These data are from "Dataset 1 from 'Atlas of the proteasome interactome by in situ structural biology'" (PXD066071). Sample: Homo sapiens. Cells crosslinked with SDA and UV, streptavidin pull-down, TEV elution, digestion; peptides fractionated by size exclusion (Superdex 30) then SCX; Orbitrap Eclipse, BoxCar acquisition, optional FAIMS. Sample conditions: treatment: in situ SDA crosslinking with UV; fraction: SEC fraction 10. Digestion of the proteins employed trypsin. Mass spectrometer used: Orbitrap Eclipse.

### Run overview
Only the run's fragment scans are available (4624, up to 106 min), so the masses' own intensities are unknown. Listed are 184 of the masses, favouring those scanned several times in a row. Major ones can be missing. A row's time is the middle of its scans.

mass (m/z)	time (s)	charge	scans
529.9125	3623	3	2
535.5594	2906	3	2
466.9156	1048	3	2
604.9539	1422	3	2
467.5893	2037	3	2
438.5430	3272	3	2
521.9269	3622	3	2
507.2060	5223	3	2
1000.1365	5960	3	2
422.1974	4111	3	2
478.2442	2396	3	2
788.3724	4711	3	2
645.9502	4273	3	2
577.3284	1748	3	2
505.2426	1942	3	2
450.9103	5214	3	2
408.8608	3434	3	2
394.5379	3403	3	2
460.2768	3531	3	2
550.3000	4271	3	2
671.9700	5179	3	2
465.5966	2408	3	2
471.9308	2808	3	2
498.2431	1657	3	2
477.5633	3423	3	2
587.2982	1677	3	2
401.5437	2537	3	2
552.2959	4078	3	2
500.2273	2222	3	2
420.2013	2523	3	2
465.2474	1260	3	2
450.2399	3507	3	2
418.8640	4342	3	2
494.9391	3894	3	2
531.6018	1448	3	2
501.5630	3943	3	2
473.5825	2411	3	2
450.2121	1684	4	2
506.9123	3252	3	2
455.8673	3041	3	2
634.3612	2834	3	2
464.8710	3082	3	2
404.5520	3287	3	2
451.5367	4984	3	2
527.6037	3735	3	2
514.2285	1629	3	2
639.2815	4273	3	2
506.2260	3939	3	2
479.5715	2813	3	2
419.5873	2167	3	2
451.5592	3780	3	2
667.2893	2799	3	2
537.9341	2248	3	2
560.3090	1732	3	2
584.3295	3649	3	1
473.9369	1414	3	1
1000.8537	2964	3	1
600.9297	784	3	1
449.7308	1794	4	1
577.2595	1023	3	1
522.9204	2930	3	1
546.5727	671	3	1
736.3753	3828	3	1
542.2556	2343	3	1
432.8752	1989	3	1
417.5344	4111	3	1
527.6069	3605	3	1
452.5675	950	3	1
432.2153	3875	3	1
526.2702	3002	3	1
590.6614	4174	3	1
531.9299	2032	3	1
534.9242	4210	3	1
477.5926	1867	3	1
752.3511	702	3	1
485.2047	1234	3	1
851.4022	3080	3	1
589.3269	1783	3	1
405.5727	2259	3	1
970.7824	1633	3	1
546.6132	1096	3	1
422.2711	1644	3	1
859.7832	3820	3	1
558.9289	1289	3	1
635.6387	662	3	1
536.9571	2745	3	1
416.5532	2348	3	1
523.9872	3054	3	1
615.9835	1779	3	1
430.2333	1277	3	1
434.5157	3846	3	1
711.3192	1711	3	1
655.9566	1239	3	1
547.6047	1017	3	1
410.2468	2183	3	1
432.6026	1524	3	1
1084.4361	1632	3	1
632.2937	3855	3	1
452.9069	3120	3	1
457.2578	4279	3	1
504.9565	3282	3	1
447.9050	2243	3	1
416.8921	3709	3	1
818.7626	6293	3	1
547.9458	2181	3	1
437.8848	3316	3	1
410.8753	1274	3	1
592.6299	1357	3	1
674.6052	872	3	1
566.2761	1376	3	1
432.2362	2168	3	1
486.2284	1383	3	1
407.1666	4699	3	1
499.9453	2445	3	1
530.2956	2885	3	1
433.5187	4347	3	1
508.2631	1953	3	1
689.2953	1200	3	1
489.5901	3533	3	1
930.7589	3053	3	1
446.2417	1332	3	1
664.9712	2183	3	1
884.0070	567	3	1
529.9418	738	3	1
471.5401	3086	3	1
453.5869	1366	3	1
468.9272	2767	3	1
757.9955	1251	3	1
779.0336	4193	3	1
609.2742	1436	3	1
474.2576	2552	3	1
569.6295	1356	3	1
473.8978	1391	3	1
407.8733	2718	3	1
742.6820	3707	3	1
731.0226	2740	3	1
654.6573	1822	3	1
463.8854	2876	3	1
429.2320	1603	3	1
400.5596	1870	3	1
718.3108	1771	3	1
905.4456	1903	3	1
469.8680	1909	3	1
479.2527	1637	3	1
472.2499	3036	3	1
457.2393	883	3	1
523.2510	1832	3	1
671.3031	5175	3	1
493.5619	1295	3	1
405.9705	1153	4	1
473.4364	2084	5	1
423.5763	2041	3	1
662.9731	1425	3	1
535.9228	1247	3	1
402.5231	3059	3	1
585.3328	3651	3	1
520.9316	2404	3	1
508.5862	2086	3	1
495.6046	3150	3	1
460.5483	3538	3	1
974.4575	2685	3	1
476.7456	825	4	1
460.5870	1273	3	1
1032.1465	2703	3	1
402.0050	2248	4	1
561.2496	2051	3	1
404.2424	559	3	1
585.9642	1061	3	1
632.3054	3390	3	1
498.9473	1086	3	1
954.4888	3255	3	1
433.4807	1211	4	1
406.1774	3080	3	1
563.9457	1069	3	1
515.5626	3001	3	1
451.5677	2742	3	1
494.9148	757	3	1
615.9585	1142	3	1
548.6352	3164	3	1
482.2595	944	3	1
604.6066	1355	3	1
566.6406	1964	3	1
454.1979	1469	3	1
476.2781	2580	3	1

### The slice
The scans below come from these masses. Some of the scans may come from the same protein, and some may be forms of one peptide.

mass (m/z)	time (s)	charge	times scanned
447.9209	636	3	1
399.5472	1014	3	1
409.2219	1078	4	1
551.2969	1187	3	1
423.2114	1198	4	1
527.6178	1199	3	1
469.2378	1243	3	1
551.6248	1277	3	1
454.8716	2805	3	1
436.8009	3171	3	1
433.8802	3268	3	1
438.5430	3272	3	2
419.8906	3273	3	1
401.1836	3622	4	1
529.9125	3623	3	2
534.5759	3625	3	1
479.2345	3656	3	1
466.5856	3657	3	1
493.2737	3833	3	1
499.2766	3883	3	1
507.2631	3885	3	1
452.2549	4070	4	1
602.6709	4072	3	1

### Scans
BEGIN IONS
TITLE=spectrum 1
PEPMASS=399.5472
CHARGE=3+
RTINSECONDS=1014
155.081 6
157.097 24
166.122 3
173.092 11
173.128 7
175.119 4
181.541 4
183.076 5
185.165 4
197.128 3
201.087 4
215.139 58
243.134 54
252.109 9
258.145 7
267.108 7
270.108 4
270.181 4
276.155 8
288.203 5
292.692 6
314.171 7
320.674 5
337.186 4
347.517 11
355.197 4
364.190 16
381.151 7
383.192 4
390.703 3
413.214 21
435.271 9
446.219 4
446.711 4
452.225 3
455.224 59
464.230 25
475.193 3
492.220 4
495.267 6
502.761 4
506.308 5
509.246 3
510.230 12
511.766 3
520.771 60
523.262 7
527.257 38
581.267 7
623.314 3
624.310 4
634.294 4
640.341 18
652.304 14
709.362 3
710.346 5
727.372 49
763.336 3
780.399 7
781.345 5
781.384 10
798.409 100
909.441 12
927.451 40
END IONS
Assignment: GVIEASINHEK, very strong, 99%
Protein: 26S proteasome non-ATPase regulatory subunit 3 (PSMD3, O43242)
Fragment assignments:
mz,ion
157.097,b2
173.092,int EA-CO
183.076,int EA-H2O
201.087,int EA
215.139,int IE-CO
243.134,int IE
252.109,int NH
258.145,y2-H2O
267.108,int HE
270.181,b3
276.155,y2
314.171,int IEA
320.674,y5++
347.517,y9+++
364.190,y6++
381.151,int NHE
390.703,y7-H2O++
413.214,y3
452.225,int SINH
455.224,y8-H2O++
464.230,y8++
509.246,y4-H2O
510.230,y4-NH3
511.766,y9-H2O++
520.771,y9++
527.257,y4
623.314,y5-NH3
640.341,y5
709.362,y6-H2O
710.346,y6-NH3
727.372,y6
780.399,y7-H2O
781.384,y7-NH3
798.409,y7
909.441,y8-H2O
927.451,y8

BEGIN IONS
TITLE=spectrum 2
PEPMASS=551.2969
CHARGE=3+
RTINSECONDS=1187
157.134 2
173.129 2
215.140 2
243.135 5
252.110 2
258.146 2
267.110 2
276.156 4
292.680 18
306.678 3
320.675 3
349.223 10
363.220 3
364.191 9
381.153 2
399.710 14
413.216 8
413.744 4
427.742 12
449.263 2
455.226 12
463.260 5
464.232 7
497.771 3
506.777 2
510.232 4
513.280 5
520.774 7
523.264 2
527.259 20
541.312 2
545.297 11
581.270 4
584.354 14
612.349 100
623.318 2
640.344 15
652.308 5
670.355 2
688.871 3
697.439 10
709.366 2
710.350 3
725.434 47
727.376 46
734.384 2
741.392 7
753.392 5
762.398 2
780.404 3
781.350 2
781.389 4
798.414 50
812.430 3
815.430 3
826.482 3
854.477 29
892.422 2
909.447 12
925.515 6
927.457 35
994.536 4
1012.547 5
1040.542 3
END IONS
Relative to scan 1, the neutral mass is about 455.25 Da heavier. Recurring here: that scan's y5, y5++, y6, y6++, y7, y8, y8++ and y9++. Moved by the same mass: scan 1's b2 to 612.349 (b6 here), b3 to 725.434 (b7 here).
Assignment: AIRDGVIEASINHEK, very strong, 99%
Protein: 26S proteasome non-ATPase regulatory subunit 3 (PSMD3, O43242)
Fragment assignments:
mz,ion
157.134,a2
215.140,int IE-CO
243.135,int IE
252.110,int NH
258.146,y2-H2O
267.110,int HE
276.156,y2
306.678,b6++
320.675,y5++
363.220,b7++
364.191,y6++
381.153,int NHE
399.710,y7++
413.216,y3
427.742,b8++
455.226,y8-H2O++
463.260,b9++
464.232,y8++
497.771,b10-H2O++
506.777,b10++
510.232,y4-NH3
513.280,b5
520.774,y9++
527.259,y4
545.297,prec-H2O+++
584.354,a6
612.349,b6
623.318,y5-NH3
640.344,y5
688.871,b13++
697.439,a7
709.366,y6-H2O
710.350,y6-NH3
725.434,b7
727.376,y6
734.384,y13++
753.392,b14++
780.404,y7-H2O
781.389,y7-NH3
798.414,y7
826.482,a8
854.477,b8
909.447,y8-H2O
925.515,b9
927.457,y8
994.536,b10-H2O
1012.547,b10
1040.542,y9

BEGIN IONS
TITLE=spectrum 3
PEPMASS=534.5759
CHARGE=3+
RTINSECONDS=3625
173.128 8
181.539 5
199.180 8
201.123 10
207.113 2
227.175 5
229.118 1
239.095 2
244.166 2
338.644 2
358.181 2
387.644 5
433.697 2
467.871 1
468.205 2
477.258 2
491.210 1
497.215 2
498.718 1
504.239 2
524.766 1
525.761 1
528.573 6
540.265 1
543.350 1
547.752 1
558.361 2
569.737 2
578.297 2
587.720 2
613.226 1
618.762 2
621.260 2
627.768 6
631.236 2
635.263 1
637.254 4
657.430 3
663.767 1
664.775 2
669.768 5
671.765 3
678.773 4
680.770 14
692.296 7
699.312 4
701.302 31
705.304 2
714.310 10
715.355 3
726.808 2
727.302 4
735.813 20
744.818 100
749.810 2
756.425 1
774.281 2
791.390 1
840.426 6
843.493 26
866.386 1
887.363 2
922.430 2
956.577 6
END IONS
Assignment: ISFC[+57.0215]LDIHNMSVK + a calcium ion in place of two protons (+37.947 Da) (site open), strong, 90%
Protein: 26S proteasome non-ATPase regulatory subunit 3 (PSMD3, O43242)
Fragment assignments:
mz,ion
173.128,a2
201.123,b2
358.181,y6++
467.871,y11+++
468.205,y11+++ iso1
491.210,y8++
528.573,prec-H2O+++
547.752,y9++
569.737,b9++
578.297,y5
618.762,y10-H2O++
627.768,y10++
635.263,b10++
669.768,b11-H2O++
678.773,b11++
692.296,y11-H2O++
701.302,y11++
715.355,y6
735.813,y12-H2O++
744.818,y12++
774.281,b6
887.363,b7

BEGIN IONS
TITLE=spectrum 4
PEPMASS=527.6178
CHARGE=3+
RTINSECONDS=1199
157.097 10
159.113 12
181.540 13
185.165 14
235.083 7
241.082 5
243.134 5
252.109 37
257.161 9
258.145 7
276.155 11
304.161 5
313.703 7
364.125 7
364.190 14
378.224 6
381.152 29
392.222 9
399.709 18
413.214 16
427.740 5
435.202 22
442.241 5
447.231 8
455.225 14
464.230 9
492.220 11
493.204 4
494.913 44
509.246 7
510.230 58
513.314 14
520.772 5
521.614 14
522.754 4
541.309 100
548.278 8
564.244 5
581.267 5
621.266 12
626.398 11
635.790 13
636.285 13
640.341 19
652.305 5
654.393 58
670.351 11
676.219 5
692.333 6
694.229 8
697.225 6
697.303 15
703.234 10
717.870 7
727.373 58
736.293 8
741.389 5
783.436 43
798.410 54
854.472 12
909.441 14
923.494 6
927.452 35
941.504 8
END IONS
Relative to scan 2, this peptide measures about 71.04 Da lighter. Shared peaks include scan 2's y5, y6, y6++, y7, y7++, y8, y8++ and y9++. Shifted by that mass, divided by the ion's charge: that scan's b5 to 442.241 (b4 here), b6 to 541.309 (b5 here), b7 to 654.393 (b6 here), b8 to 783.436 (b7 here), b8++ to 392.222 (b7++ here).
Assignment: IRDGVIEASINHEK, very strong, 99%
Protein: 26S proteasome non-ATPase regulatory subunit 3 (PSMD3, O43242)
Fragment assignments:
mz,ion
157.097,int GV
243.134,int IE
252.109,int NH
258.145,y2-H2O
276.155,y2
364.190,y6++
381.152,int NHE
392.222,b7++
399.709,y7++
413.214,y3
427.740,b8++
442.241,b4
455.225,y8-H2O++
464.230,y8++
509.246,y4-H2O
510.230,y4-NH3
513.314,a5
520.772,y9++
521.614,prec-H2O+++
541.309,b5
626.398,a6
640.341,y5
654.393,b6
717.870,b13++
727.373,y6
783.436,b7
798.410,y7
854.472,b8
909.441,y8-H2O
923.494,b9-H2O
927.452,y8
941.504,b9

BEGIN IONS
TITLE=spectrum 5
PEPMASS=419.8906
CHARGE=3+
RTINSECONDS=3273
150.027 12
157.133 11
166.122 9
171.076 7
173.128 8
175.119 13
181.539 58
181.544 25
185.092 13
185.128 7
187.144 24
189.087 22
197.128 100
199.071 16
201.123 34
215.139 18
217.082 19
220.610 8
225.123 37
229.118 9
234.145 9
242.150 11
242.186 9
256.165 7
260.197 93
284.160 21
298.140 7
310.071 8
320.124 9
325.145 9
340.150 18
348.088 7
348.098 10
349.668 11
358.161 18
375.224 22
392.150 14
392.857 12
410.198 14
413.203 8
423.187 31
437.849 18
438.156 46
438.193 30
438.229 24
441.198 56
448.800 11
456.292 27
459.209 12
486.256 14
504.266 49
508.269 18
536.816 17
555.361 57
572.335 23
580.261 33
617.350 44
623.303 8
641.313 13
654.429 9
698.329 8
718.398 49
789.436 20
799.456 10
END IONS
Assignment: ELDT[-18.0106]VTLEDIK, moderate, 75% / ELD[-18.0106]TVTLEDIK, very weak, 5%
Protein: 26S proteasome non-ATPase regulatory subunit 3 (PSMD3, O43242), if the peptide is right
Fragment assignments under the best match:
mz,ion
215.139,a2
225.123,b2-H2O
242.186,y2-H2O
260.197,y2
284.160,int T[-18.0106]VT
298.140,int DT[-18.0106]V
340.150,b3-H2O
358.161,b3
375.224,y3
413.203,a4
423.187,b4-H2O
441.198,b4
459.209,int TLED
486.256,y4-H2O
504.266,y4
508.269,y9++
617.350,y5
623.303,b6-H2O
641.313,b6
718.398,y6
799.456,y7-H2O

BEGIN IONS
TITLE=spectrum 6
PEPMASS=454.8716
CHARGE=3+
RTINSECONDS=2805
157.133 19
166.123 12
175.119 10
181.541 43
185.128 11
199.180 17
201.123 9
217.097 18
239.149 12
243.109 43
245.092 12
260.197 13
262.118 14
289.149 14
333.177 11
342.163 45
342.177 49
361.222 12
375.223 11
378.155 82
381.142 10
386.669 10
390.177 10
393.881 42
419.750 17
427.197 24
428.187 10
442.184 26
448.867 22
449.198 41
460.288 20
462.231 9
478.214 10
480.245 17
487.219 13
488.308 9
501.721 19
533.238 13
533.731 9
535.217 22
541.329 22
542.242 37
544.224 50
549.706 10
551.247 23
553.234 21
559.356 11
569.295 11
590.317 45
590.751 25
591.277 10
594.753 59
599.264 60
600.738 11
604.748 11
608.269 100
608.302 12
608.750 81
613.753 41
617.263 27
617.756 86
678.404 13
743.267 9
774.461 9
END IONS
Assignment: FNQVLDQFGEK + a calcium ion in place of two protons (+37.947 Da) (site open), strong, 90%
Protein: 26S proteasome non-ATPase regulatory subunit 3 (PSMD3, O43242)
Fragment assignments:
mz,ion
245.092,b2-NH3
262.118,b2
333.177,y3
342.177,int NQV
381.142,y6++
390.177,b3
448.867,prec-H2O+++
449.198,prec-NH3+++
462.231,y4-H2O
478.214,y8-H2O++
480.245,y4
487.219,y8++
542.242,y9-H2O++
551.247,y9++
591.277,y5-NH3
599.264,y10-H2O++
608.269,y10++
608.302,y5
743.267,y6-H2O

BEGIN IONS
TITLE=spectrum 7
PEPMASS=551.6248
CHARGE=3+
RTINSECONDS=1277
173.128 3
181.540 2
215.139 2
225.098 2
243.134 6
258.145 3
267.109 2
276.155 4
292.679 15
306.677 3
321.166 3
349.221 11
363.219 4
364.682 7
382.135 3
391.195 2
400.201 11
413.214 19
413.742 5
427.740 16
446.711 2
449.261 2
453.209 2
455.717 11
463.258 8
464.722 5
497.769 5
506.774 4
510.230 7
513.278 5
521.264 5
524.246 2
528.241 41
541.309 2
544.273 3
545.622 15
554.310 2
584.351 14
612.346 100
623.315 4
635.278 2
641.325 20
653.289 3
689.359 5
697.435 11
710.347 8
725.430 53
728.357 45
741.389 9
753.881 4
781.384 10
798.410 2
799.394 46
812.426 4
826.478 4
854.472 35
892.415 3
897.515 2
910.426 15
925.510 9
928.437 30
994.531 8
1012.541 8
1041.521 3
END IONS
Against scan 2, the neutral mass is about 0.98 Da heavier. Recurring here: that scan's b8, b8++, b9, b9++, b10, b10++, y2 and y3. Shifted by that mass, divided by the ion's charge: that scan's b13++ to 689.359, b14++ to 753.881, y4 to 528.241, y5 to 641.325, y5++ to 321.166.
Assignment: AIRDGVIEASIN[+0.9840]HEK, very strong, 99%
Protein: 26S proteasome non-ATPase regulatory subunit 3 (PSMD3, O43242)
Fragment assignments:
mz,ion
215.139,int IE-CO
243.134,int IE
258.145,y2-H2O
267.109,int HE
276.155,y2
306.677,b6++
321.166,y5++
363.219,b7++
364.682,y6++
382.135,int N[+0.9840]HE
391.195,y7-H2O++
400.201,y7++
413.214,y3
427.740,b8++
453.209,int SIN[+0.9840]H
455.717,y8-H2O++
463.258,b9++
464.722,y8++
497.769,b10-H2O++
506.774,b10++
510.230,y4-H2O
513.278,b5
521.264,y9++
528.241,y4
545.622,prec-H2O+++
554.310,b11-H2O++
584.351,a6
612.346,b6
623.315,y5-H2O
641.325,y5
689.359,b13++
697.435,a7
710.347,y6-H2O
725.430,b7
728.357,y6
753.881,b14++
781.384,y7-H2O
799.394,y7
826.478,a8
854.472,b8
897.515,a9
910.426,y8-H2O
925.510,b9
928.437,y8
994.531,b10-H2O
1012.541,b10
1041.521,y9

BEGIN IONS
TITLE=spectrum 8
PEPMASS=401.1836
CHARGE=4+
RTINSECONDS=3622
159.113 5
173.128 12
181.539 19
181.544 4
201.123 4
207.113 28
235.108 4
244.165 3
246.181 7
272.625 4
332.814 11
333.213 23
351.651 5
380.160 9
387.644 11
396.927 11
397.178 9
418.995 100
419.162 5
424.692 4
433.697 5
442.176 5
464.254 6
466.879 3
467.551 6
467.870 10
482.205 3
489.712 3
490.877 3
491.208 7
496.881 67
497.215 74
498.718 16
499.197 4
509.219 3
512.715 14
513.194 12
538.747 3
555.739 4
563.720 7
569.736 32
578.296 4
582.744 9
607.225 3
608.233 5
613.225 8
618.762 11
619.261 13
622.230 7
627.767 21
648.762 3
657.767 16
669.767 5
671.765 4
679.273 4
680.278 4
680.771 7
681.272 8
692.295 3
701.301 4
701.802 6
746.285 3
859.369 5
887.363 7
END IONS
The same neutral mass as scan 3, in a different charge state and at about the same time. The peaks in common include scan 3's b2, b7, b9++, y5, y8++, y10++, y11++ and y11+++.
Assignment: ISFC[+57.0215]LDIHNMSVK plus a calcium ion in place of two protons (+37.947 Da), site not determined, strong, 90%
Protein: 26S proteasome non-ATPase regulatory subunit 3 (PSMD3, O43242)
Fragment assignments:
mz,ion
173.128,a2
201.123,b2
246.181,y2
333.213,y3
396.927,prec-NH3++++
397.178,prec-NH3++++ iso1
464.254,y4
467.870,y11+++
482.205,y8-H2O++
491.208,y8++
496.881,y12+++
497.215,y12+++ iso1
512.715,b8++
538.747,y9-H2O++
569.736,b9++
578.296,y5
618.762,y10-H2O++
619.261,y10-H2O++ iso1
627.767,y10++
669.767,b11-H2O++
692.295,y11-H2O++
701.301,y11++
701.802,y11++ iso1
859.369,a7
887.363,b7

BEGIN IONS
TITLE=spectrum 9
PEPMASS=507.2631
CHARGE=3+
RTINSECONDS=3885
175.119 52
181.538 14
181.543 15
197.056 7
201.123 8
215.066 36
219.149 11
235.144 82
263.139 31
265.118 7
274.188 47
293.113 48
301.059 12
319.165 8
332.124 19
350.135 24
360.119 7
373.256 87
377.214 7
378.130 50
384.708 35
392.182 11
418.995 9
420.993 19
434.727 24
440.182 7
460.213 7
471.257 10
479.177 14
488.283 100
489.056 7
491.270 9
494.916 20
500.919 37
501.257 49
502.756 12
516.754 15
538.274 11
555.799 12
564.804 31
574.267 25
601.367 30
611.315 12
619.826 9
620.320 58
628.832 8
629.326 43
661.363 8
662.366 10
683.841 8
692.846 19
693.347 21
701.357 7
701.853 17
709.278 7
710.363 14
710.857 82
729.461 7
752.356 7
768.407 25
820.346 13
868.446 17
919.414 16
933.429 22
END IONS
Assignment: VYEFLDKLDVVR + an aluminium ion in place of three protons (+23.958 Da) (site open), strong, 90%
Protein: 26S proteasome non-ATPase regulatory subunit 3 (PSMD3, O43242)
Fragment assignments:
mz,ion
175.119,y1
235.144,a2
263.139,b2
265.118,int YE-CO
274.188,y2
293.113,int YE
373.256,y3
392.182,b3
434.727,y7++
440.182,int YEF
460.213,b7++
471.257,y4-NH3
488.283,y4
491.270,y8++
501.257,prec-H2O+++
516.754,b8++
555.799,y9-H2O++
564.804,y9++
574.267,b9++
601.367,y5
620.320,y10-H2O++
629.326,y10++
701.853,y11-H2O++
710.857,y11++
729.461,y6
868.446,y7
919.414,b7

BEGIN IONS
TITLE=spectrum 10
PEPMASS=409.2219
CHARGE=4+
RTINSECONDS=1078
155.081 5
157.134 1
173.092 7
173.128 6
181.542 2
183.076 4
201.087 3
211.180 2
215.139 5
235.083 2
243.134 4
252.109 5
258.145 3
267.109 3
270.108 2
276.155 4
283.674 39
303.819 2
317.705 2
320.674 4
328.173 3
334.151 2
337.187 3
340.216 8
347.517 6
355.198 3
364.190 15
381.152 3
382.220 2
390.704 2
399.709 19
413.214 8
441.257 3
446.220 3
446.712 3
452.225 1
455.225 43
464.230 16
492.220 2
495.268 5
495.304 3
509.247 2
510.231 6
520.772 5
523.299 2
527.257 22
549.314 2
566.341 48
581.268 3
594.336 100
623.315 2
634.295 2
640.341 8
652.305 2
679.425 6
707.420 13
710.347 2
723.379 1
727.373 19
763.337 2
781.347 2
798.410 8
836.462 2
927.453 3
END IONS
Relative to scan 2, this peptide measures about 18.01 Da lighter. The peaks in common include scan 2's y5++, y6, y6++, y7, y7++, y8, y8++ and y9++. Moved by the same mass: that scan's b5 to 495.268, b6 to 594.336, b7 to 707.420, b8 to 836.462.
Assignment: AIRD[-18.0106]GVIEASINHEK, strong, 85%
Protein: 26S proteasome non-ATPase regulatory subunit 3 (PSMD3, O43242)
Fragment assignments:
mz,ion
157.134,a2
173.092,int EA-CO
183.076,int EA-H2O
201.087,int EA
215.139,int IE-CO
243.134,int IE
252.109,int NH
258.145,y2-H2O
267.109,int HE
276.155,y2
320.674,y5++
347.517,y9+++
364.190,y6++
381.152,int NHE
390.704,y7-H2O++
399.709,y7++
413.214,y3
452.225,int SINH
455.225,y8-H2O++
464.230,y8++
495.268,b5
509.247,y4-H2O
510.231,y4-NH3
520.772,y9++
527.257,y4
566.341,a6
594.336,b6
623.315,y5-NH3
640.341,y5
679.425,a7
707.420,b7
710.347,y6-NH3
727.373,y6
798.410,y7
836.462,b8
927.453,y8

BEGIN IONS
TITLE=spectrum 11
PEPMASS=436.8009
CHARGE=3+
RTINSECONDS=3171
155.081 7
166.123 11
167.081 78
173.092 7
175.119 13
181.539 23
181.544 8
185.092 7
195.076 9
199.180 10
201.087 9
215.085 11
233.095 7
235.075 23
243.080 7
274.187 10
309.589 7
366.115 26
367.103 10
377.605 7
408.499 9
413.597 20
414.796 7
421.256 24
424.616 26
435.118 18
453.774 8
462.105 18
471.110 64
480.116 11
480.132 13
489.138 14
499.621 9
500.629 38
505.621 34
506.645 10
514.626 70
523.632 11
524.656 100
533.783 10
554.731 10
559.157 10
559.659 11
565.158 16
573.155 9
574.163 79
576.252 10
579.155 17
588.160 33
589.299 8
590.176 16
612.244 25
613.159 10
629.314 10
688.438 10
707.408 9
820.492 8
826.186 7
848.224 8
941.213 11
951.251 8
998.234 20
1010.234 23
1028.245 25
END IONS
Assignment: EMAEDDDDSFP + a calcium ion in place of two protons (+37.947 Da) (site open), weak, 40%
Protein: 26S proteasome non-ATPase regulatory subunit 3 (PSMD3, O43242), if the peptide is right
Fragment assignments:
mz,ion
233.095,a2
243.080,b2-H2O
826.186,b7-H2O
848.224,y7
941.213,b8-H2O
1028.245,b9-H2O

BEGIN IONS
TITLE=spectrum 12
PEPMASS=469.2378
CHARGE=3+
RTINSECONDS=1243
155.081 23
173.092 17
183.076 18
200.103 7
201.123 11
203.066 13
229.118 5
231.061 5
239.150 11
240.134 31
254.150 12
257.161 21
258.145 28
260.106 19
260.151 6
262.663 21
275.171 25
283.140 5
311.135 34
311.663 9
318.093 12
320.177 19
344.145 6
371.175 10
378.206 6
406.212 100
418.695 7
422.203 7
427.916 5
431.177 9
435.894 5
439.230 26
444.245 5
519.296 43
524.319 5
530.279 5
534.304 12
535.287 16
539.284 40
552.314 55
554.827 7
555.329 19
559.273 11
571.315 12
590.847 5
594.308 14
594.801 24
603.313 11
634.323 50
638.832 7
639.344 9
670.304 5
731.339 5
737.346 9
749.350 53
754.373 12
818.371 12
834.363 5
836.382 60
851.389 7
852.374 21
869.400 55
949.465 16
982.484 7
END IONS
Assignment: EAQKISDDLMQK, very strong, 99%
Protein: 26S proteasome non-ATPase regulatory subunit 3 (PSMD3, O43242)
Fragment assignments:
mz,ion
173.092,a2
183.076,b2-H2O
200.103,int AQ
201.123,int IS
203.066,int SD
229.118,int DL
231.061,int DD
257.161,y2-H2O
258.145,y2-NH3
260.106,int MQ
260.151,y4++
275.171,y2
311.135,b3-H2O
318.093,int SDD
320.177,b6-H2O++
344.145,int DDL
406.212,y3
418.695,y7++
431.177,int ISDD
439.230,b4-H2O
444.245,int KISD
519.296,y4
530.279,y9-H2O++
539.284,y9++
552.314,b5-H2O
594.308,y10-H2O++
594.801,y10-NH3++
603.313,y10++
634.323,y5
638.832,y11++
639.344,b6-H2O
731.339,y6-H2O
749.350,y6
754.373,b7-H2O
818.371,y7-H2O
836.382,y7
869.400,b8-H2O
949.465,y8
982.484,b9-H2O

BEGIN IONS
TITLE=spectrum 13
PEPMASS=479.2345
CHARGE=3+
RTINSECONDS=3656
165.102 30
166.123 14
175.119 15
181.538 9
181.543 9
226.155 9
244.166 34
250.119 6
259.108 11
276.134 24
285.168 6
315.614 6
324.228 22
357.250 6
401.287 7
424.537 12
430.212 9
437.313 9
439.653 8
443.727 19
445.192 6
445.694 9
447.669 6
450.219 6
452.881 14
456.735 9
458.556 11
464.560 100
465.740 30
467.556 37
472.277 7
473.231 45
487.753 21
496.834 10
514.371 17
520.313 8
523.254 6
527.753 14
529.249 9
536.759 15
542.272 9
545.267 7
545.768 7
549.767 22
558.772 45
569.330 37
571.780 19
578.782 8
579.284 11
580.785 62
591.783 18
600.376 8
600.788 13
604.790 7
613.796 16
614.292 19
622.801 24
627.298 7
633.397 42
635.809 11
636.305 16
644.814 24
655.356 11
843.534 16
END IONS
Assignment: FQADGTYTLIIR, carrying a calcium ion in place of two protons (+37.947 Da) at an undetermined site, strong, 90%
Protein: 26S proteasome non-ATPase regulatory subunit 3 (PSMD3, O43242)
Fragment assignments:
mz,ion
175.119,y1
259.108,b2-NH3
276.134,b2
401.287,y3
430.212,y11+++
473.231,prec-H2O+++
514.371,y4
536.759,y9-NH3++
545.267,y9++
545.768,y9++ iso1
571.780,y10-H2O++
580.785,y10++
635.809,y11-H2O++
636.305,y11-NH3++
644.814,y11++

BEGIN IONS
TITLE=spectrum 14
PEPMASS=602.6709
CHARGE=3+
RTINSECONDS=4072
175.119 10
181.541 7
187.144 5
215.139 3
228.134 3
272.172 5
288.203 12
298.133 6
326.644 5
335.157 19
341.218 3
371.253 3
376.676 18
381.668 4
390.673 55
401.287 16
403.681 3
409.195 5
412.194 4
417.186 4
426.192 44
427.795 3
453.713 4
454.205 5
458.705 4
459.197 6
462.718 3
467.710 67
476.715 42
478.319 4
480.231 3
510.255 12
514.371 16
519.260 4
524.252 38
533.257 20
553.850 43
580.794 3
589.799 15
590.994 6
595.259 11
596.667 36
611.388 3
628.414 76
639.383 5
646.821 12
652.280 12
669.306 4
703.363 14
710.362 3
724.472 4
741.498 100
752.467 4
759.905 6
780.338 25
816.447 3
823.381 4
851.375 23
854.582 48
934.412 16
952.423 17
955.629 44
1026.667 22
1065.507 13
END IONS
Assignment: RHDADGQATLLNLLLR, very strong, 99%
Protein: 26S proteasome non-ATPase regulatory subunit 3 (PSMD3, O43242)
Fragment assignments:
mz,ion
175.119,y1
187.144,int TL-CO
215.139,int TL
228.134,int LN
288.203,y2
298.133,b5++
326.644,b6++
341.218,int LLN
371.253,y6++
381.668,b7-H2O++
390.673,b7++
401.287,y3
409.195,b3
417.186,b8-H2O++
426.192,b8++
427.795,y7++
467.710,b9-H2O++
476.715,b9++
478.319,y8++
480.231,b4
514.371,y4
524.252,b10-H2O++
533.257,b10++
580.794,b11-H2O++
589.799,b11++
595.259,b5
596.667,prec-H2O+++
611.388,y5-NH3
628.414,y5
646.821,b12++
652.280,b6
703.363,b13++
724.472,y6-NH3
741.498,y6
759.905,b14++
780.338,b7
816.447,b15++
823.381,a8
851.375,b8
854.582,y7
934.412,b9-H2O
952.423,b9
955.629,y8
1026.667,y9
1065.507,b10

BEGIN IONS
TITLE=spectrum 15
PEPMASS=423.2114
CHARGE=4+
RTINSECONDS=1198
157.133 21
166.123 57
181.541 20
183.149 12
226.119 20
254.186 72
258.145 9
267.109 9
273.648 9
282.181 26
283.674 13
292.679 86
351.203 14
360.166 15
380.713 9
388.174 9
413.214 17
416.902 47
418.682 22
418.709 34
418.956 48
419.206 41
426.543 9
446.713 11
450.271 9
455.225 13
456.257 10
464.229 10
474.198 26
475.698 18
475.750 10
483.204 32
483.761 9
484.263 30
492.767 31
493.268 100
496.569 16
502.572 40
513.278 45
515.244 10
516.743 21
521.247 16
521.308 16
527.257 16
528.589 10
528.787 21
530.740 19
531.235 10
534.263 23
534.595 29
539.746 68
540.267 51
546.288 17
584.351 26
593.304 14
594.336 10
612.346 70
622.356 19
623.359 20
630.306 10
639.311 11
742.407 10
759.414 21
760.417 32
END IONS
Relative to scan 2, this peptide measures about 37.95 Da heavier. Shared peaks include scan 2's b5, b6, y3 and y4. Shifted by that mass, divided by the ion's charge: scan 2's b8++ to 446.713, y8++ to 483.204, y9++ to 539.746.
Assignment: AIRDGVIEASINHEK with a calcium ion in place of two protons (+37.947 Da) (unlocalised), strong, 90%
Protein: 26S proteasome non-ATPase regulatory subunit 3 (PSMD3, O43242)
Fragment assignments:
mz,ion
157.133,a2
258.145,y2-H2O
360.166,y9+++
413.214,y3
418.709,prec-H2O++++
418.956,prec-NH3++++
419.206,prec-NH3++++ iso1
446.713,b8++
456.257,b4
474.198,y8-H2O++
483.204,y8++
502.572,y13+++
513.278,b5
515.244,b14+++
516.743,b10-H2O++
527.257,y4
530.740,y9-H2O++
531.235,y9-NH3++
539.746,y9++
540.267,y14+++
584.351,a6
594.336,b6-H2O
612.346,b6
630.306,b12-H2O++
639.311,b12++

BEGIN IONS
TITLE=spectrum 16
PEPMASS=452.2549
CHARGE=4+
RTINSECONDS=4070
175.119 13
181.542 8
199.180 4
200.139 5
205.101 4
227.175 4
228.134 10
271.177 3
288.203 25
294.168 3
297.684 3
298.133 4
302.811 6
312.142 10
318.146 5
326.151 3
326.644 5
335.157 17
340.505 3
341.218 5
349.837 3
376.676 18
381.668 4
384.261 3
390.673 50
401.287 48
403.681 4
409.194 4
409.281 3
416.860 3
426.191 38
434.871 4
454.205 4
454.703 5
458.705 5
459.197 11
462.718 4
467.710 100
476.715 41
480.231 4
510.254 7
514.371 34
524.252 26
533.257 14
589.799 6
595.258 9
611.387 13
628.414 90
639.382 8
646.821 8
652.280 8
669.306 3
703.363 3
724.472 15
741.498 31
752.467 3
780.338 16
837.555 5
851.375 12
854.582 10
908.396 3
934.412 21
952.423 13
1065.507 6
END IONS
Same neutral mass as scan 14, in a different charge state and at about the same time. The peaks in common include that scan's b13++, y1, y2, y3, y4, y5, y6 and y7.
Assignment: RHDADGQATLLNLLLR, very strong, 99%
Protein: 26S proteasome non-ATPase regulatory subunit 3 (PSMD3, O43242)
Fragment assignments:
mz,ion
175.119,y1
199.180,int LL-CO
200.139,int LN-CO
205.101,b3++
227.175,int LL
228.134,int LN
271.177,y2-NH3
288.203,y2
294.168,b2
298.133,b5++
318.146,b9+++
326.644,b6++
341.218,int LLN
381.668,b7-H2O++
384.261,y3-NH3
390.673,b7++
401.287,y3
409.194,b3
426.191,b8++
467.710,b9-H2O++
476.715,b9++
480.231,b4
514.371,y4
524.252,b10-H2O++
533.257,b10++
589.799,b11++
595.258,b5
611.387,y5-NH3
628.414,y5
646.821,b12++
652.280,b6
703.363,b13++
724.472,y6-NH3
741.498,y6
780.338,b7
837.555,y7-NH3
851.375,b8
854.582,y7
934.412,b9-H2O
952.423,b9
1065.507,b10

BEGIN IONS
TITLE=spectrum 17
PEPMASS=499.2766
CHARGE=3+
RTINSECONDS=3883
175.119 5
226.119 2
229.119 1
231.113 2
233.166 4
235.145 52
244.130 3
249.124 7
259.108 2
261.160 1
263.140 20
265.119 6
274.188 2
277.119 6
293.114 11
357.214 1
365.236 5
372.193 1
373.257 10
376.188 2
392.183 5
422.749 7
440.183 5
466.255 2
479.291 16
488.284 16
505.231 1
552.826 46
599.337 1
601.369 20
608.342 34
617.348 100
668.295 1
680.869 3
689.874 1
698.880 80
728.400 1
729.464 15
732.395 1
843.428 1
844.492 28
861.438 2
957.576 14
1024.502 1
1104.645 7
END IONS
Against scan 9, the neutral mass is about 23.96 Da lighter. Recurring here: scan 9's b2, b3, y1, y2, y3, y4, y5 and y6. Moved by the same mass, divided by the ion's charge: that scan's y7 to 844.492, y7++ to 422.749, y8++ to 479.291, y9++ to 552.826, y10++ to 617.348.
Assignment: VYEFLDKLDVVR, very strong, 99%
Protein: 26S proteasome non-ATPase regulatory subunit 3 (PSMD3, O43242)
Fragment assignments:
mz,ion
175.119,y1
229.119,int LD
233.166,int FL-CO
235.145,a2
244.130,int DK
249.124,int EF-CO
259.108,int EF-H2O
261.160,int FL
263.140,b2
265.119,int YE-CO
274.188,y2
277.119,int EF
293.114,int YE
357.214,int LDK
365.236,y6++
373.257,y3
376.188,int FLD
392.183,b3
422.749,y7++
440.183,int YEF
466.255,y11+++
479.291,y8++
488.284,y4
505.231,int EFLD
552.826,y9++
601.369,y5
608.342,y10-H2O++
617.348,y10++
689.874,y11-H2O++
698.880,y11++
729.464,y6
844.492,y7
957.576,y8
1104.645,y9

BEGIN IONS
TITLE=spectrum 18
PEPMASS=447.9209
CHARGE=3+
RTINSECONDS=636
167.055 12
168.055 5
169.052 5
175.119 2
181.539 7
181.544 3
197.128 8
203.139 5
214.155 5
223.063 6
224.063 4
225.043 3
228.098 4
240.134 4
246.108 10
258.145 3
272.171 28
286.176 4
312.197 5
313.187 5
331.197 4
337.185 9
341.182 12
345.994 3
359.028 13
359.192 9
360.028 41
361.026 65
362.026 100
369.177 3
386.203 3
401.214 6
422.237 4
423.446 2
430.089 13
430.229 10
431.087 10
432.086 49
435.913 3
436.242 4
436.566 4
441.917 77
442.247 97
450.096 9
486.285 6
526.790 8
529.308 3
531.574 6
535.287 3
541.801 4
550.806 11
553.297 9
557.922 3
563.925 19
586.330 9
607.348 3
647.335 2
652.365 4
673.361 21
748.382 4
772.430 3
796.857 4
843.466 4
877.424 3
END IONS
Assignment: QLEKAVSGKEPR, very strong, 99%
Protein: 26S proteasome non-ATPase regulatory subunit 3 (PSMD3, O43242)
Fragment assignments:
mz,ion
175.119,y1
214.155,a2
240.134,int AVS-H2O
258.145,int AVS
272.171,y2
337.185,y6++
401.214,y3
422.237,y8++
441.917,prec-H2O+++
442.247,prec-NH3+++
486.285,y9++
526.790,b10-H2O++
529.308,y4
541.801,y10-H2O++
550.806,y10++
553.297,b5-NH3
586.330,y5
607.348,y11++
652.365,b6-NH3
673.361,y6
772.430,y7
843.466,y8

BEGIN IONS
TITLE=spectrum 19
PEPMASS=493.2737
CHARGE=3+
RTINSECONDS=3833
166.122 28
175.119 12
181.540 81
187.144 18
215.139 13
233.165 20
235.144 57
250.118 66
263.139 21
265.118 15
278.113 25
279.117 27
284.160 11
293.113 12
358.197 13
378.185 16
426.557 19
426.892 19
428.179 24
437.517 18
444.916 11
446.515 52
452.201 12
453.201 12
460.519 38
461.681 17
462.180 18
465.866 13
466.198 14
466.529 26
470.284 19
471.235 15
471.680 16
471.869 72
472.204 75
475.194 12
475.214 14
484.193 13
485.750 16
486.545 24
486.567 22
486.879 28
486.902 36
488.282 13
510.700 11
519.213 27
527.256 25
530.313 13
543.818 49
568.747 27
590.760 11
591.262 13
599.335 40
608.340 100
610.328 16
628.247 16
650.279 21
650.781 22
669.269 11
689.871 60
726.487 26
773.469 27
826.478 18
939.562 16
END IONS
Against scan 17, the neutral mass is about 18.01 Da lighter. The peaks in common include that scan's b2, y1 and y4. Shifted by that mass, divided by the ion's charge: that scan's y7 to 826.478, y8 to 939.562, y8++ to 470.284, y9++ to 543.818, y10++ to 608.340.
Assignment: VYEFLD[-18.0106]KLDVVR, strong, 85%
Protein: 26S proteasome non-ATPase regulatory subunit 3 (PSMD3, O43242)
Fragment assignments:
mz,ion
175.119,y1
235.144,a2
263.139,b2
470.284,y8++
488.282,y4
543.818,y9++
599.335,y10-H2O++
608.340,y10++
689.871,y11++
826.478,y7
939.562,y8

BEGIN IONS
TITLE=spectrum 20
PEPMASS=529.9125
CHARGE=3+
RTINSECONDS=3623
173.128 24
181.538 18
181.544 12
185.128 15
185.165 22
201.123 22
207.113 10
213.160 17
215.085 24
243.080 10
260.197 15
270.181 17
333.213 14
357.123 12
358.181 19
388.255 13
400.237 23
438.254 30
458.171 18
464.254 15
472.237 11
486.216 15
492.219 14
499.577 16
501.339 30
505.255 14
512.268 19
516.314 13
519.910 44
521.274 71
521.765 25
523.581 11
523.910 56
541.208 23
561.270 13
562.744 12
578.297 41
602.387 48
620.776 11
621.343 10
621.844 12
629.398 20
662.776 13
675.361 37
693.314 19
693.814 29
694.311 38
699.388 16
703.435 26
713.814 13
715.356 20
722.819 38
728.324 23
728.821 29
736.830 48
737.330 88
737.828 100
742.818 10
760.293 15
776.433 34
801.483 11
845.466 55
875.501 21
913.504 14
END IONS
Relative to scan 8, this peptide measures about 13.99 Da lighter. Recurring here: that scan's b2, y3, y4 and y5. Moved by the same mass, divided by the ion's charge: that scan's b9++ to 562.744, y10++ to 620.776, y11++ to 694.311, y12+++ to 492.219.
Assignment: ISFC[+57.0215]LDIHNMSVK with an aluminium ion in place of three protons (+23.958 Da) (unlocalised), strong, 90%
Protein: 26S proteasome non-ATPase regulatory subunit 3 (PSMD3, O43242)
Fragment assignments:
mz,ion
173.128,a2
201.123,b2
333.213,y3
358.181,y6++
464.254,y4
492.219,y12+++
523.910,prec-H2O+++
561.270,y5-NH3
562.744,b9++
578.297,y5
620.776,y10++
662.776,b11-H2O++
694.311,y11++
715.356,y6
728.821,y12-H2O++
737.828,y12++
760.293,b6

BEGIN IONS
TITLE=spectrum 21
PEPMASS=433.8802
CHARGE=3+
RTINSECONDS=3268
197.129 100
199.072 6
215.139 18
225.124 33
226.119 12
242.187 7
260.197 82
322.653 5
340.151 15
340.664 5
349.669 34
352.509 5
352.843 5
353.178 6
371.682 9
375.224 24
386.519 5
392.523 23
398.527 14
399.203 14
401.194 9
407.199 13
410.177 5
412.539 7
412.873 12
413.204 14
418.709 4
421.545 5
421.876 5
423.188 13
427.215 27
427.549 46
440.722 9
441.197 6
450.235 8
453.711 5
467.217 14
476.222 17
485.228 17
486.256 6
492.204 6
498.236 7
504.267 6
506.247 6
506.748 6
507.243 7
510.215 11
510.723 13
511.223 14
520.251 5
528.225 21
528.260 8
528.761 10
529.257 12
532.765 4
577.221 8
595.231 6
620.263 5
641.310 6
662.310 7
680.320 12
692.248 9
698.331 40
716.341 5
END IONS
Assignment: ELDTVTLEDIK, carrying an aluminium ion in place of three protons (+23.958 Da) at an undetermined site, strong, 90%
Protein: 26S proteasome non-ATPase regulatory subunit 3 (PSMD3, O43242)
Fragment assignments:
mz,ion
215.139,a2
225.124,b2-H2O
242.187,y2-H2O
260.197,y2
340.151,b3-H2O
371.682,y6++
375.224,y3
441.197,b4-H2O
510.215,y4-H2O
520.251,y9-H2O++
528.225,y4
529.257,y9++
641.310,y5

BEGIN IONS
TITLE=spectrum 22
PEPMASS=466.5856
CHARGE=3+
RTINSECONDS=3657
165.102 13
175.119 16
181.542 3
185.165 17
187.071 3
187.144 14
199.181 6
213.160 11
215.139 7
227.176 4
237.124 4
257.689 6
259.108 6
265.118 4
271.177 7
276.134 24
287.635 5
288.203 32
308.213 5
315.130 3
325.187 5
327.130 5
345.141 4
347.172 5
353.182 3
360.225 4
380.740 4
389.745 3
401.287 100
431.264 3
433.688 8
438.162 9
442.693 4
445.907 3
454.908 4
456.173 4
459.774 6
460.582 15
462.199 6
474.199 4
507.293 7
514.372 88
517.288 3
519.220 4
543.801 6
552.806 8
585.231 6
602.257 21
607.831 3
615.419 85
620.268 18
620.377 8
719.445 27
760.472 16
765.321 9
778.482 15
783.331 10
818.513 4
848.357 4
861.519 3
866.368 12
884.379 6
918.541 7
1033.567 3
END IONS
Against scan 13, the neutral mass is about 37.95 Da lighter. Recurring here: scan 13's b2, y1, y3 and y4.
Assignment: FQADGTYTLIIR, very strong, 99%
Protein: 26S proteasome non-ATPase regulatory subunit 3 (PSMD3, O43242)
Fragment assignments:
mz,ion
175.119,y1
187.071,int AD
187.144,int TL-CO
199.181,int LI-CO
215.139,int TL
227.176,int LI
237.124,int TY-CO
257.689,y4++
259.108,b2-NH3
265.118,int TY
271.177,y2-NH3
276.134,b2
288.203,y2
308.213,y5++
315.130,int QAD
345.141,int ADGT
347.172,b3
380.740,y6-H2O++
389.745,y6++
401.287,y3
431.264,y7-H2O++
459.774,y8-H2O++
460.582,prec-H2O+++
462.199,b4
514.372,y4
517.288,y9-H2O++
519.220,b5
552.806,y10-H2O++
602.257,b6-H2O
615.419,y5
620.268,b6
760.472,y6-H2O
765.321,b7-H2O
778.482,y6
783.331,b7
861.519,y7-H2O
866.368,b8-H2O
884.379,b8
918.541,y8-H2O
1033.567,y9-H2O

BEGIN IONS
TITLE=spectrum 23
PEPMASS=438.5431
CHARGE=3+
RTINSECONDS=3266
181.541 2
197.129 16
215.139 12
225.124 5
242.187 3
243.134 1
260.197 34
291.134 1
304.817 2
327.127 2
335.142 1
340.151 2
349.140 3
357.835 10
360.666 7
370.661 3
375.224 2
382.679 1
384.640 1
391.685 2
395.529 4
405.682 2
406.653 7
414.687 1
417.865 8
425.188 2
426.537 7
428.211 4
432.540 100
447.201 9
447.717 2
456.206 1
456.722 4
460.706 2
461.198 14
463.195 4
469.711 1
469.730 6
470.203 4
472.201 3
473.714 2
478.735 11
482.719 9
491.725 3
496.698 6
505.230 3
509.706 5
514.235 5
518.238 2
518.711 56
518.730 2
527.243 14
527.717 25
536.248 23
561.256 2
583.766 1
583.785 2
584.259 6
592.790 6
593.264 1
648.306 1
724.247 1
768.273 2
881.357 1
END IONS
Assignment: unidentified

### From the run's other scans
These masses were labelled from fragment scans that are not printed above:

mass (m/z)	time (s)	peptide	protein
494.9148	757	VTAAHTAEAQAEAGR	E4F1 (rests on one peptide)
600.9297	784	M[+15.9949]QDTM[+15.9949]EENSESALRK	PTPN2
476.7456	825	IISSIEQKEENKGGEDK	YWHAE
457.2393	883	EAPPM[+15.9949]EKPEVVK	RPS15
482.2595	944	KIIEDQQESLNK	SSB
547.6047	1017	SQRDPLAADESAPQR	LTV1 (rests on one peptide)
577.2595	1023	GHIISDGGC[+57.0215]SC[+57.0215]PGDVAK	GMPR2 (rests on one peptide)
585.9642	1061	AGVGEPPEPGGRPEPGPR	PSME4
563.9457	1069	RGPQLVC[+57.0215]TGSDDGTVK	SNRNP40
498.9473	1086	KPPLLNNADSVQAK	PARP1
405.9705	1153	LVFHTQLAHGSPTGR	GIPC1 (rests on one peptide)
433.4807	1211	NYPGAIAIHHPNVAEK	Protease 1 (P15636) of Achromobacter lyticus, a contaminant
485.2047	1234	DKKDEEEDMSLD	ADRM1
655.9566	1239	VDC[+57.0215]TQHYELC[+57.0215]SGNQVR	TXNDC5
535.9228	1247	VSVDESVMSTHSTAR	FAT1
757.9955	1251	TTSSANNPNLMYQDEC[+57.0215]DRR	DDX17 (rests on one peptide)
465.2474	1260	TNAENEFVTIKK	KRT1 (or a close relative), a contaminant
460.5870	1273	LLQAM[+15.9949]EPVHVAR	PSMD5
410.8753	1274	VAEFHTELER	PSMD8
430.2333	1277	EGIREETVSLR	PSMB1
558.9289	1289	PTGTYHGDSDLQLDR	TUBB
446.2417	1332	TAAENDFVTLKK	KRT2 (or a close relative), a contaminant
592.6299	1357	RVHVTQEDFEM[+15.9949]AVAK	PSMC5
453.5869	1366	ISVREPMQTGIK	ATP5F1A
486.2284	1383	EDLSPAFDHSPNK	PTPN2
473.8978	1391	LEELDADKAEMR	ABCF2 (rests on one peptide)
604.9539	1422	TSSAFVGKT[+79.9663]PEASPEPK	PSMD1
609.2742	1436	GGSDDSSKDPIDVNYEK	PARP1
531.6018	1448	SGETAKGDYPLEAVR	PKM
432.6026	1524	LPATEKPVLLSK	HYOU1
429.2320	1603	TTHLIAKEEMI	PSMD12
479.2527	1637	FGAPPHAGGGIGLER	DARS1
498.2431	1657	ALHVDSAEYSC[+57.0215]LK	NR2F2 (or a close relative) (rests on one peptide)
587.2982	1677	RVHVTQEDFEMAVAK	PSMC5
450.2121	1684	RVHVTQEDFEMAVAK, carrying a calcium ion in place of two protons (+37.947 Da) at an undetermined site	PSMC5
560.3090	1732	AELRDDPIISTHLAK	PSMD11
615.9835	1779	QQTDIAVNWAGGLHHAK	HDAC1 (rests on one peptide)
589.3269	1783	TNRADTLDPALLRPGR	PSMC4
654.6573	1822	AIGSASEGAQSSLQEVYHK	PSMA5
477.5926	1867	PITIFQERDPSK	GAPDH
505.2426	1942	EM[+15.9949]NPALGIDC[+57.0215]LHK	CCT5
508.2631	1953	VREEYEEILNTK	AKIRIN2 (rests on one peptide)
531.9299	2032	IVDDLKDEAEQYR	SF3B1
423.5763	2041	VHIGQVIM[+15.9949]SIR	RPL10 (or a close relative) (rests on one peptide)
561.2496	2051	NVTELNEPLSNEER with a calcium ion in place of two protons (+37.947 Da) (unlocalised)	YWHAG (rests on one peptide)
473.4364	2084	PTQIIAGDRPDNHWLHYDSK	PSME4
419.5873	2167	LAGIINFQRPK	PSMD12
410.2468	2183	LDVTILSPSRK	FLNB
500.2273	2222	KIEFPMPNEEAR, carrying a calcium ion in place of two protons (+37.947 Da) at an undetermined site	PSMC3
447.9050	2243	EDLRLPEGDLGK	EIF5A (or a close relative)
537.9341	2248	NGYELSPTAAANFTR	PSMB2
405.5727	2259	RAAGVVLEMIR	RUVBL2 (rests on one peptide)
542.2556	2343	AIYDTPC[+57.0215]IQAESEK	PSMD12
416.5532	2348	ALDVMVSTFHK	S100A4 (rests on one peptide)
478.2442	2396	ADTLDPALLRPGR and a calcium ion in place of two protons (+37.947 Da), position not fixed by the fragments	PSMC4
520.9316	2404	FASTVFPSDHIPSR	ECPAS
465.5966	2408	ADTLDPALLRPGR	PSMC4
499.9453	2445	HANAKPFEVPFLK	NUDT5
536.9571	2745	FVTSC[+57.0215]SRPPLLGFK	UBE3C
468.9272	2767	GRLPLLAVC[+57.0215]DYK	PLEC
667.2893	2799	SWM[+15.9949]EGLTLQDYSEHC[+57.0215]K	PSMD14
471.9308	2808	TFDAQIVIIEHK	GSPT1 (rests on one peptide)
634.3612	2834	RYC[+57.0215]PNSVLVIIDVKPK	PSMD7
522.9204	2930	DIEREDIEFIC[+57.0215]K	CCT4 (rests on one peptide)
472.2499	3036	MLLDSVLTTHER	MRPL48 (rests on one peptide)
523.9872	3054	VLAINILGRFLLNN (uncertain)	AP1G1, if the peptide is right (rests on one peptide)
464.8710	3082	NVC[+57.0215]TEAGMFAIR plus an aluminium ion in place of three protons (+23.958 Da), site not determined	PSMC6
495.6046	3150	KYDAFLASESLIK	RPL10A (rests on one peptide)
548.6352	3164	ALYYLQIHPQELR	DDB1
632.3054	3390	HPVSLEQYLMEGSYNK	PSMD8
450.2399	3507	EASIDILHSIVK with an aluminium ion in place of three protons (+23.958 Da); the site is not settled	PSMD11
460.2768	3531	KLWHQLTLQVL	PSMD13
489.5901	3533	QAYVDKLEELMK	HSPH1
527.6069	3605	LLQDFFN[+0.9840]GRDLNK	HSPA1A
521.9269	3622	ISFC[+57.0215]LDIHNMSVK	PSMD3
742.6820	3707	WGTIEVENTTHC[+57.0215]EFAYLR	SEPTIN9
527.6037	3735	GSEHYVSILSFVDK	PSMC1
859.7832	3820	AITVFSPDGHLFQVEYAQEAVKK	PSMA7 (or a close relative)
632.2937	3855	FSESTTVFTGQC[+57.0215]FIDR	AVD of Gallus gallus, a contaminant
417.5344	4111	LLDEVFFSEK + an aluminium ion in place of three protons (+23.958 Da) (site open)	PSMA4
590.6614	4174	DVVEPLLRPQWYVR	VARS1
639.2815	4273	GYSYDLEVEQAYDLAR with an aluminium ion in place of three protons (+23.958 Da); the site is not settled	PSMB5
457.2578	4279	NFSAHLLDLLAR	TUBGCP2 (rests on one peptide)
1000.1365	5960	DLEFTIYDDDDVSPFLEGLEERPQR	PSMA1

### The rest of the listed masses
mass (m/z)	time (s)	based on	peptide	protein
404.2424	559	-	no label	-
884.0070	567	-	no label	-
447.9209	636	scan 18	QLEKAVSGKEPR	PSMD3
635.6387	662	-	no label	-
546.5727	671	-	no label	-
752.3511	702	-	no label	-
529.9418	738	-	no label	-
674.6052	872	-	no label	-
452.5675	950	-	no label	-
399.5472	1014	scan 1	GVIEASINHEK	PSMD3
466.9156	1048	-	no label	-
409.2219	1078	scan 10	AIRD[-18.0106]GVIEASINHEK	PSMD3
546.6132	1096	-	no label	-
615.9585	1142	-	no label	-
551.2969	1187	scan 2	AIRDGVIEASINHEK	PSMD3
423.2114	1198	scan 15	AIRDGVIEASINHEK plus a calcium ion in place of two protons (+37.947 Da), site not determined	PSMD3
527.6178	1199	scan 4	IRDGVIEASINHEK	PSMD3
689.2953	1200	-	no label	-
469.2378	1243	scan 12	EAQKISDDLMQK	PSMD3
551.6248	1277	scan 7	AIRDGVIEASIN[+0.9840]HEK	PSMD3
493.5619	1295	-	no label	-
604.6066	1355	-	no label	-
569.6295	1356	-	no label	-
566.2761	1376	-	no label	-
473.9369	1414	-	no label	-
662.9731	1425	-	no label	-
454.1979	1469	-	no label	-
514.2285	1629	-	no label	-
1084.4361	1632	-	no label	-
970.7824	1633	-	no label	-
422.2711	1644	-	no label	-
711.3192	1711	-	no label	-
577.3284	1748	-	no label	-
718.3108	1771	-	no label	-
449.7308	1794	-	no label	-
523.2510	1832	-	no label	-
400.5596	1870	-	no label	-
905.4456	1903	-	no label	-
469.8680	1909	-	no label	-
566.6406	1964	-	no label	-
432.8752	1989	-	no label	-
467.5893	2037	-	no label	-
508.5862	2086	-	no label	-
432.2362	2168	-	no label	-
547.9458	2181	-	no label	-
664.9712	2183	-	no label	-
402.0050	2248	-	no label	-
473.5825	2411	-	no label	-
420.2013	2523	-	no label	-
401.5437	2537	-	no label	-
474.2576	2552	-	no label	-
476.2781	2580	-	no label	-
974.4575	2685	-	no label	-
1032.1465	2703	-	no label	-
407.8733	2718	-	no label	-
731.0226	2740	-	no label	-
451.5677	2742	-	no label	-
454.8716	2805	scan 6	FNQVLDQFGEK and a calcium ion in place of two protons (+37.947 Da), position not fixed by the fragments	PSMD3
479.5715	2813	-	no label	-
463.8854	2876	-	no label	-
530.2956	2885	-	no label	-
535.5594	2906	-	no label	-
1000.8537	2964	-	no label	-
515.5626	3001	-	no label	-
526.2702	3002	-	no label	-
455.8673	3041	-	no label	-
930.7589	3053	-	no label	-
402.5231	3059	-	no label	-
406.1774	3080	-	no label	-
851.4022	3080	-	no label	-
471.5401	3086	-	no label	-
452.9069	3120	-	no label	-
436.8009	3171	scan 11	EMAEDDDDSFP plus a calcium ion in place of two protons (+37.947 Da), site not determined (only a guess)	PSMD3, if the peptide is right
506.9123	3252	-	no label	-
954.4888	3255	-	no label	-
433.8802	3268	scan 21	ELDTVTLEDIK and an aluminium ion in place of three protons (+23.958 Da), position not fixed by the fragments	PSMD3
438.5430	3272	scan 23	no label	-
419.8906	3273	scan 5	ELDT[-18.0106]VTLEDIK (uncertain)	PSMD3, if the peptide is right
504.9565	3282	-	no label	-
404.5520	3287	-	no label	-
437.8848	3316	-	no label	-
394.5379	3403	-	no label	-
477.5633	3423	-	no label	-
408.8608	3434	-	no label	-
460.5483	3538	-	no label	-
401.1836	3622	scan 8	ISFC[+57.0215]LDIHNMSVK and a calcium ion in place of two protons (+37.947 Da), position not fixed by the fragments	PSMD3
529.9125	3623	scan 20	ISFC[+57.0215]LDIHNMSVK with an aluminium ion in place of three protons (+23.958 Da); the site is not settled	PSMD3
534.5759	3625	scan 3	ISFC[+57.0215]LDIHNMSVK and a calcium ion in place of two protons (+37.947 Da), position not fixed by the fragments	PSMD3
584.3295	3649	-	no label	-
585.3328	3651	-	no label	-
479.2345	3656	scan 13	FQADGTYTLIIR with a calcium ion in place of two protons (+37.947 Da); the site is not settled	PSMD3
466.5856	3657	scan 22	FQADGTYTLIIR	PSMD3
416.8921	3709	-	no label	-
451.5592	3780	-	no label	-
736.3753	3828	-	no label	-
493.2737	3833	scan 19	VYEFLD[-18.0106]KLDVVR	PSMD3
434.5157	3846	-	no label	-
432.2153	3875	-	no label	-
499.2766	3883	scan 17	VYEFLDKLDVVR	PSMD3
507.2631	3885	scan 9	VYEFLDKLDVVR with an aluminium ion in place of three protons (+23.958 Da) (unlocalised)	PSMD3
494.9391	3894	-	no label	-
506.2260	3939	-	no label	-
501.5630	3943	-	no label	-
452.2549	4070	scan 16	RHDADGQATLLNLLLR	PSMD3
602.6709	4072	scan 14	RHDADGQATLLNLLLR	PSMD3
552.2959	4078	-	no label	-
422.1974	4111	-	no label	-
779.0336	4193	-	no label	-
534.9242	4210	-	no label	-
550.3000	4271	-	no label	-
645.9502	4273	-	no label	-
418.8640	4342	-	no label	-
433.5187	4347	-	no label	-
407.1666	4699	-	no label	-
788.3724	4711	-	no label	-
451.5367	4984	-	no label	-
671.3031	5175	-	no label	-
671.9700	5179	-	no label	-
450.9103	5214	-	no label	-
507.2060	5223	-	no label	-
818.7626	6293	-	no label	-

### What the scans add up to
- Scans 1, 2, 3, 4, 6, 7, 8, 9, 10, 12, 13, 14, 15, 16, 17, 18, 19, 20, 21 and 22: 11 peptides of 26S proteasome non-ATPase regulatory subunit 3 (PSMD3, O43242). These scans cover residues 66-76, 81-92, 183-194, 217-228, 241-256, 375-397, 441-455 and 480-492 of its 534 residues. Scans 5 and 11 may belong here too.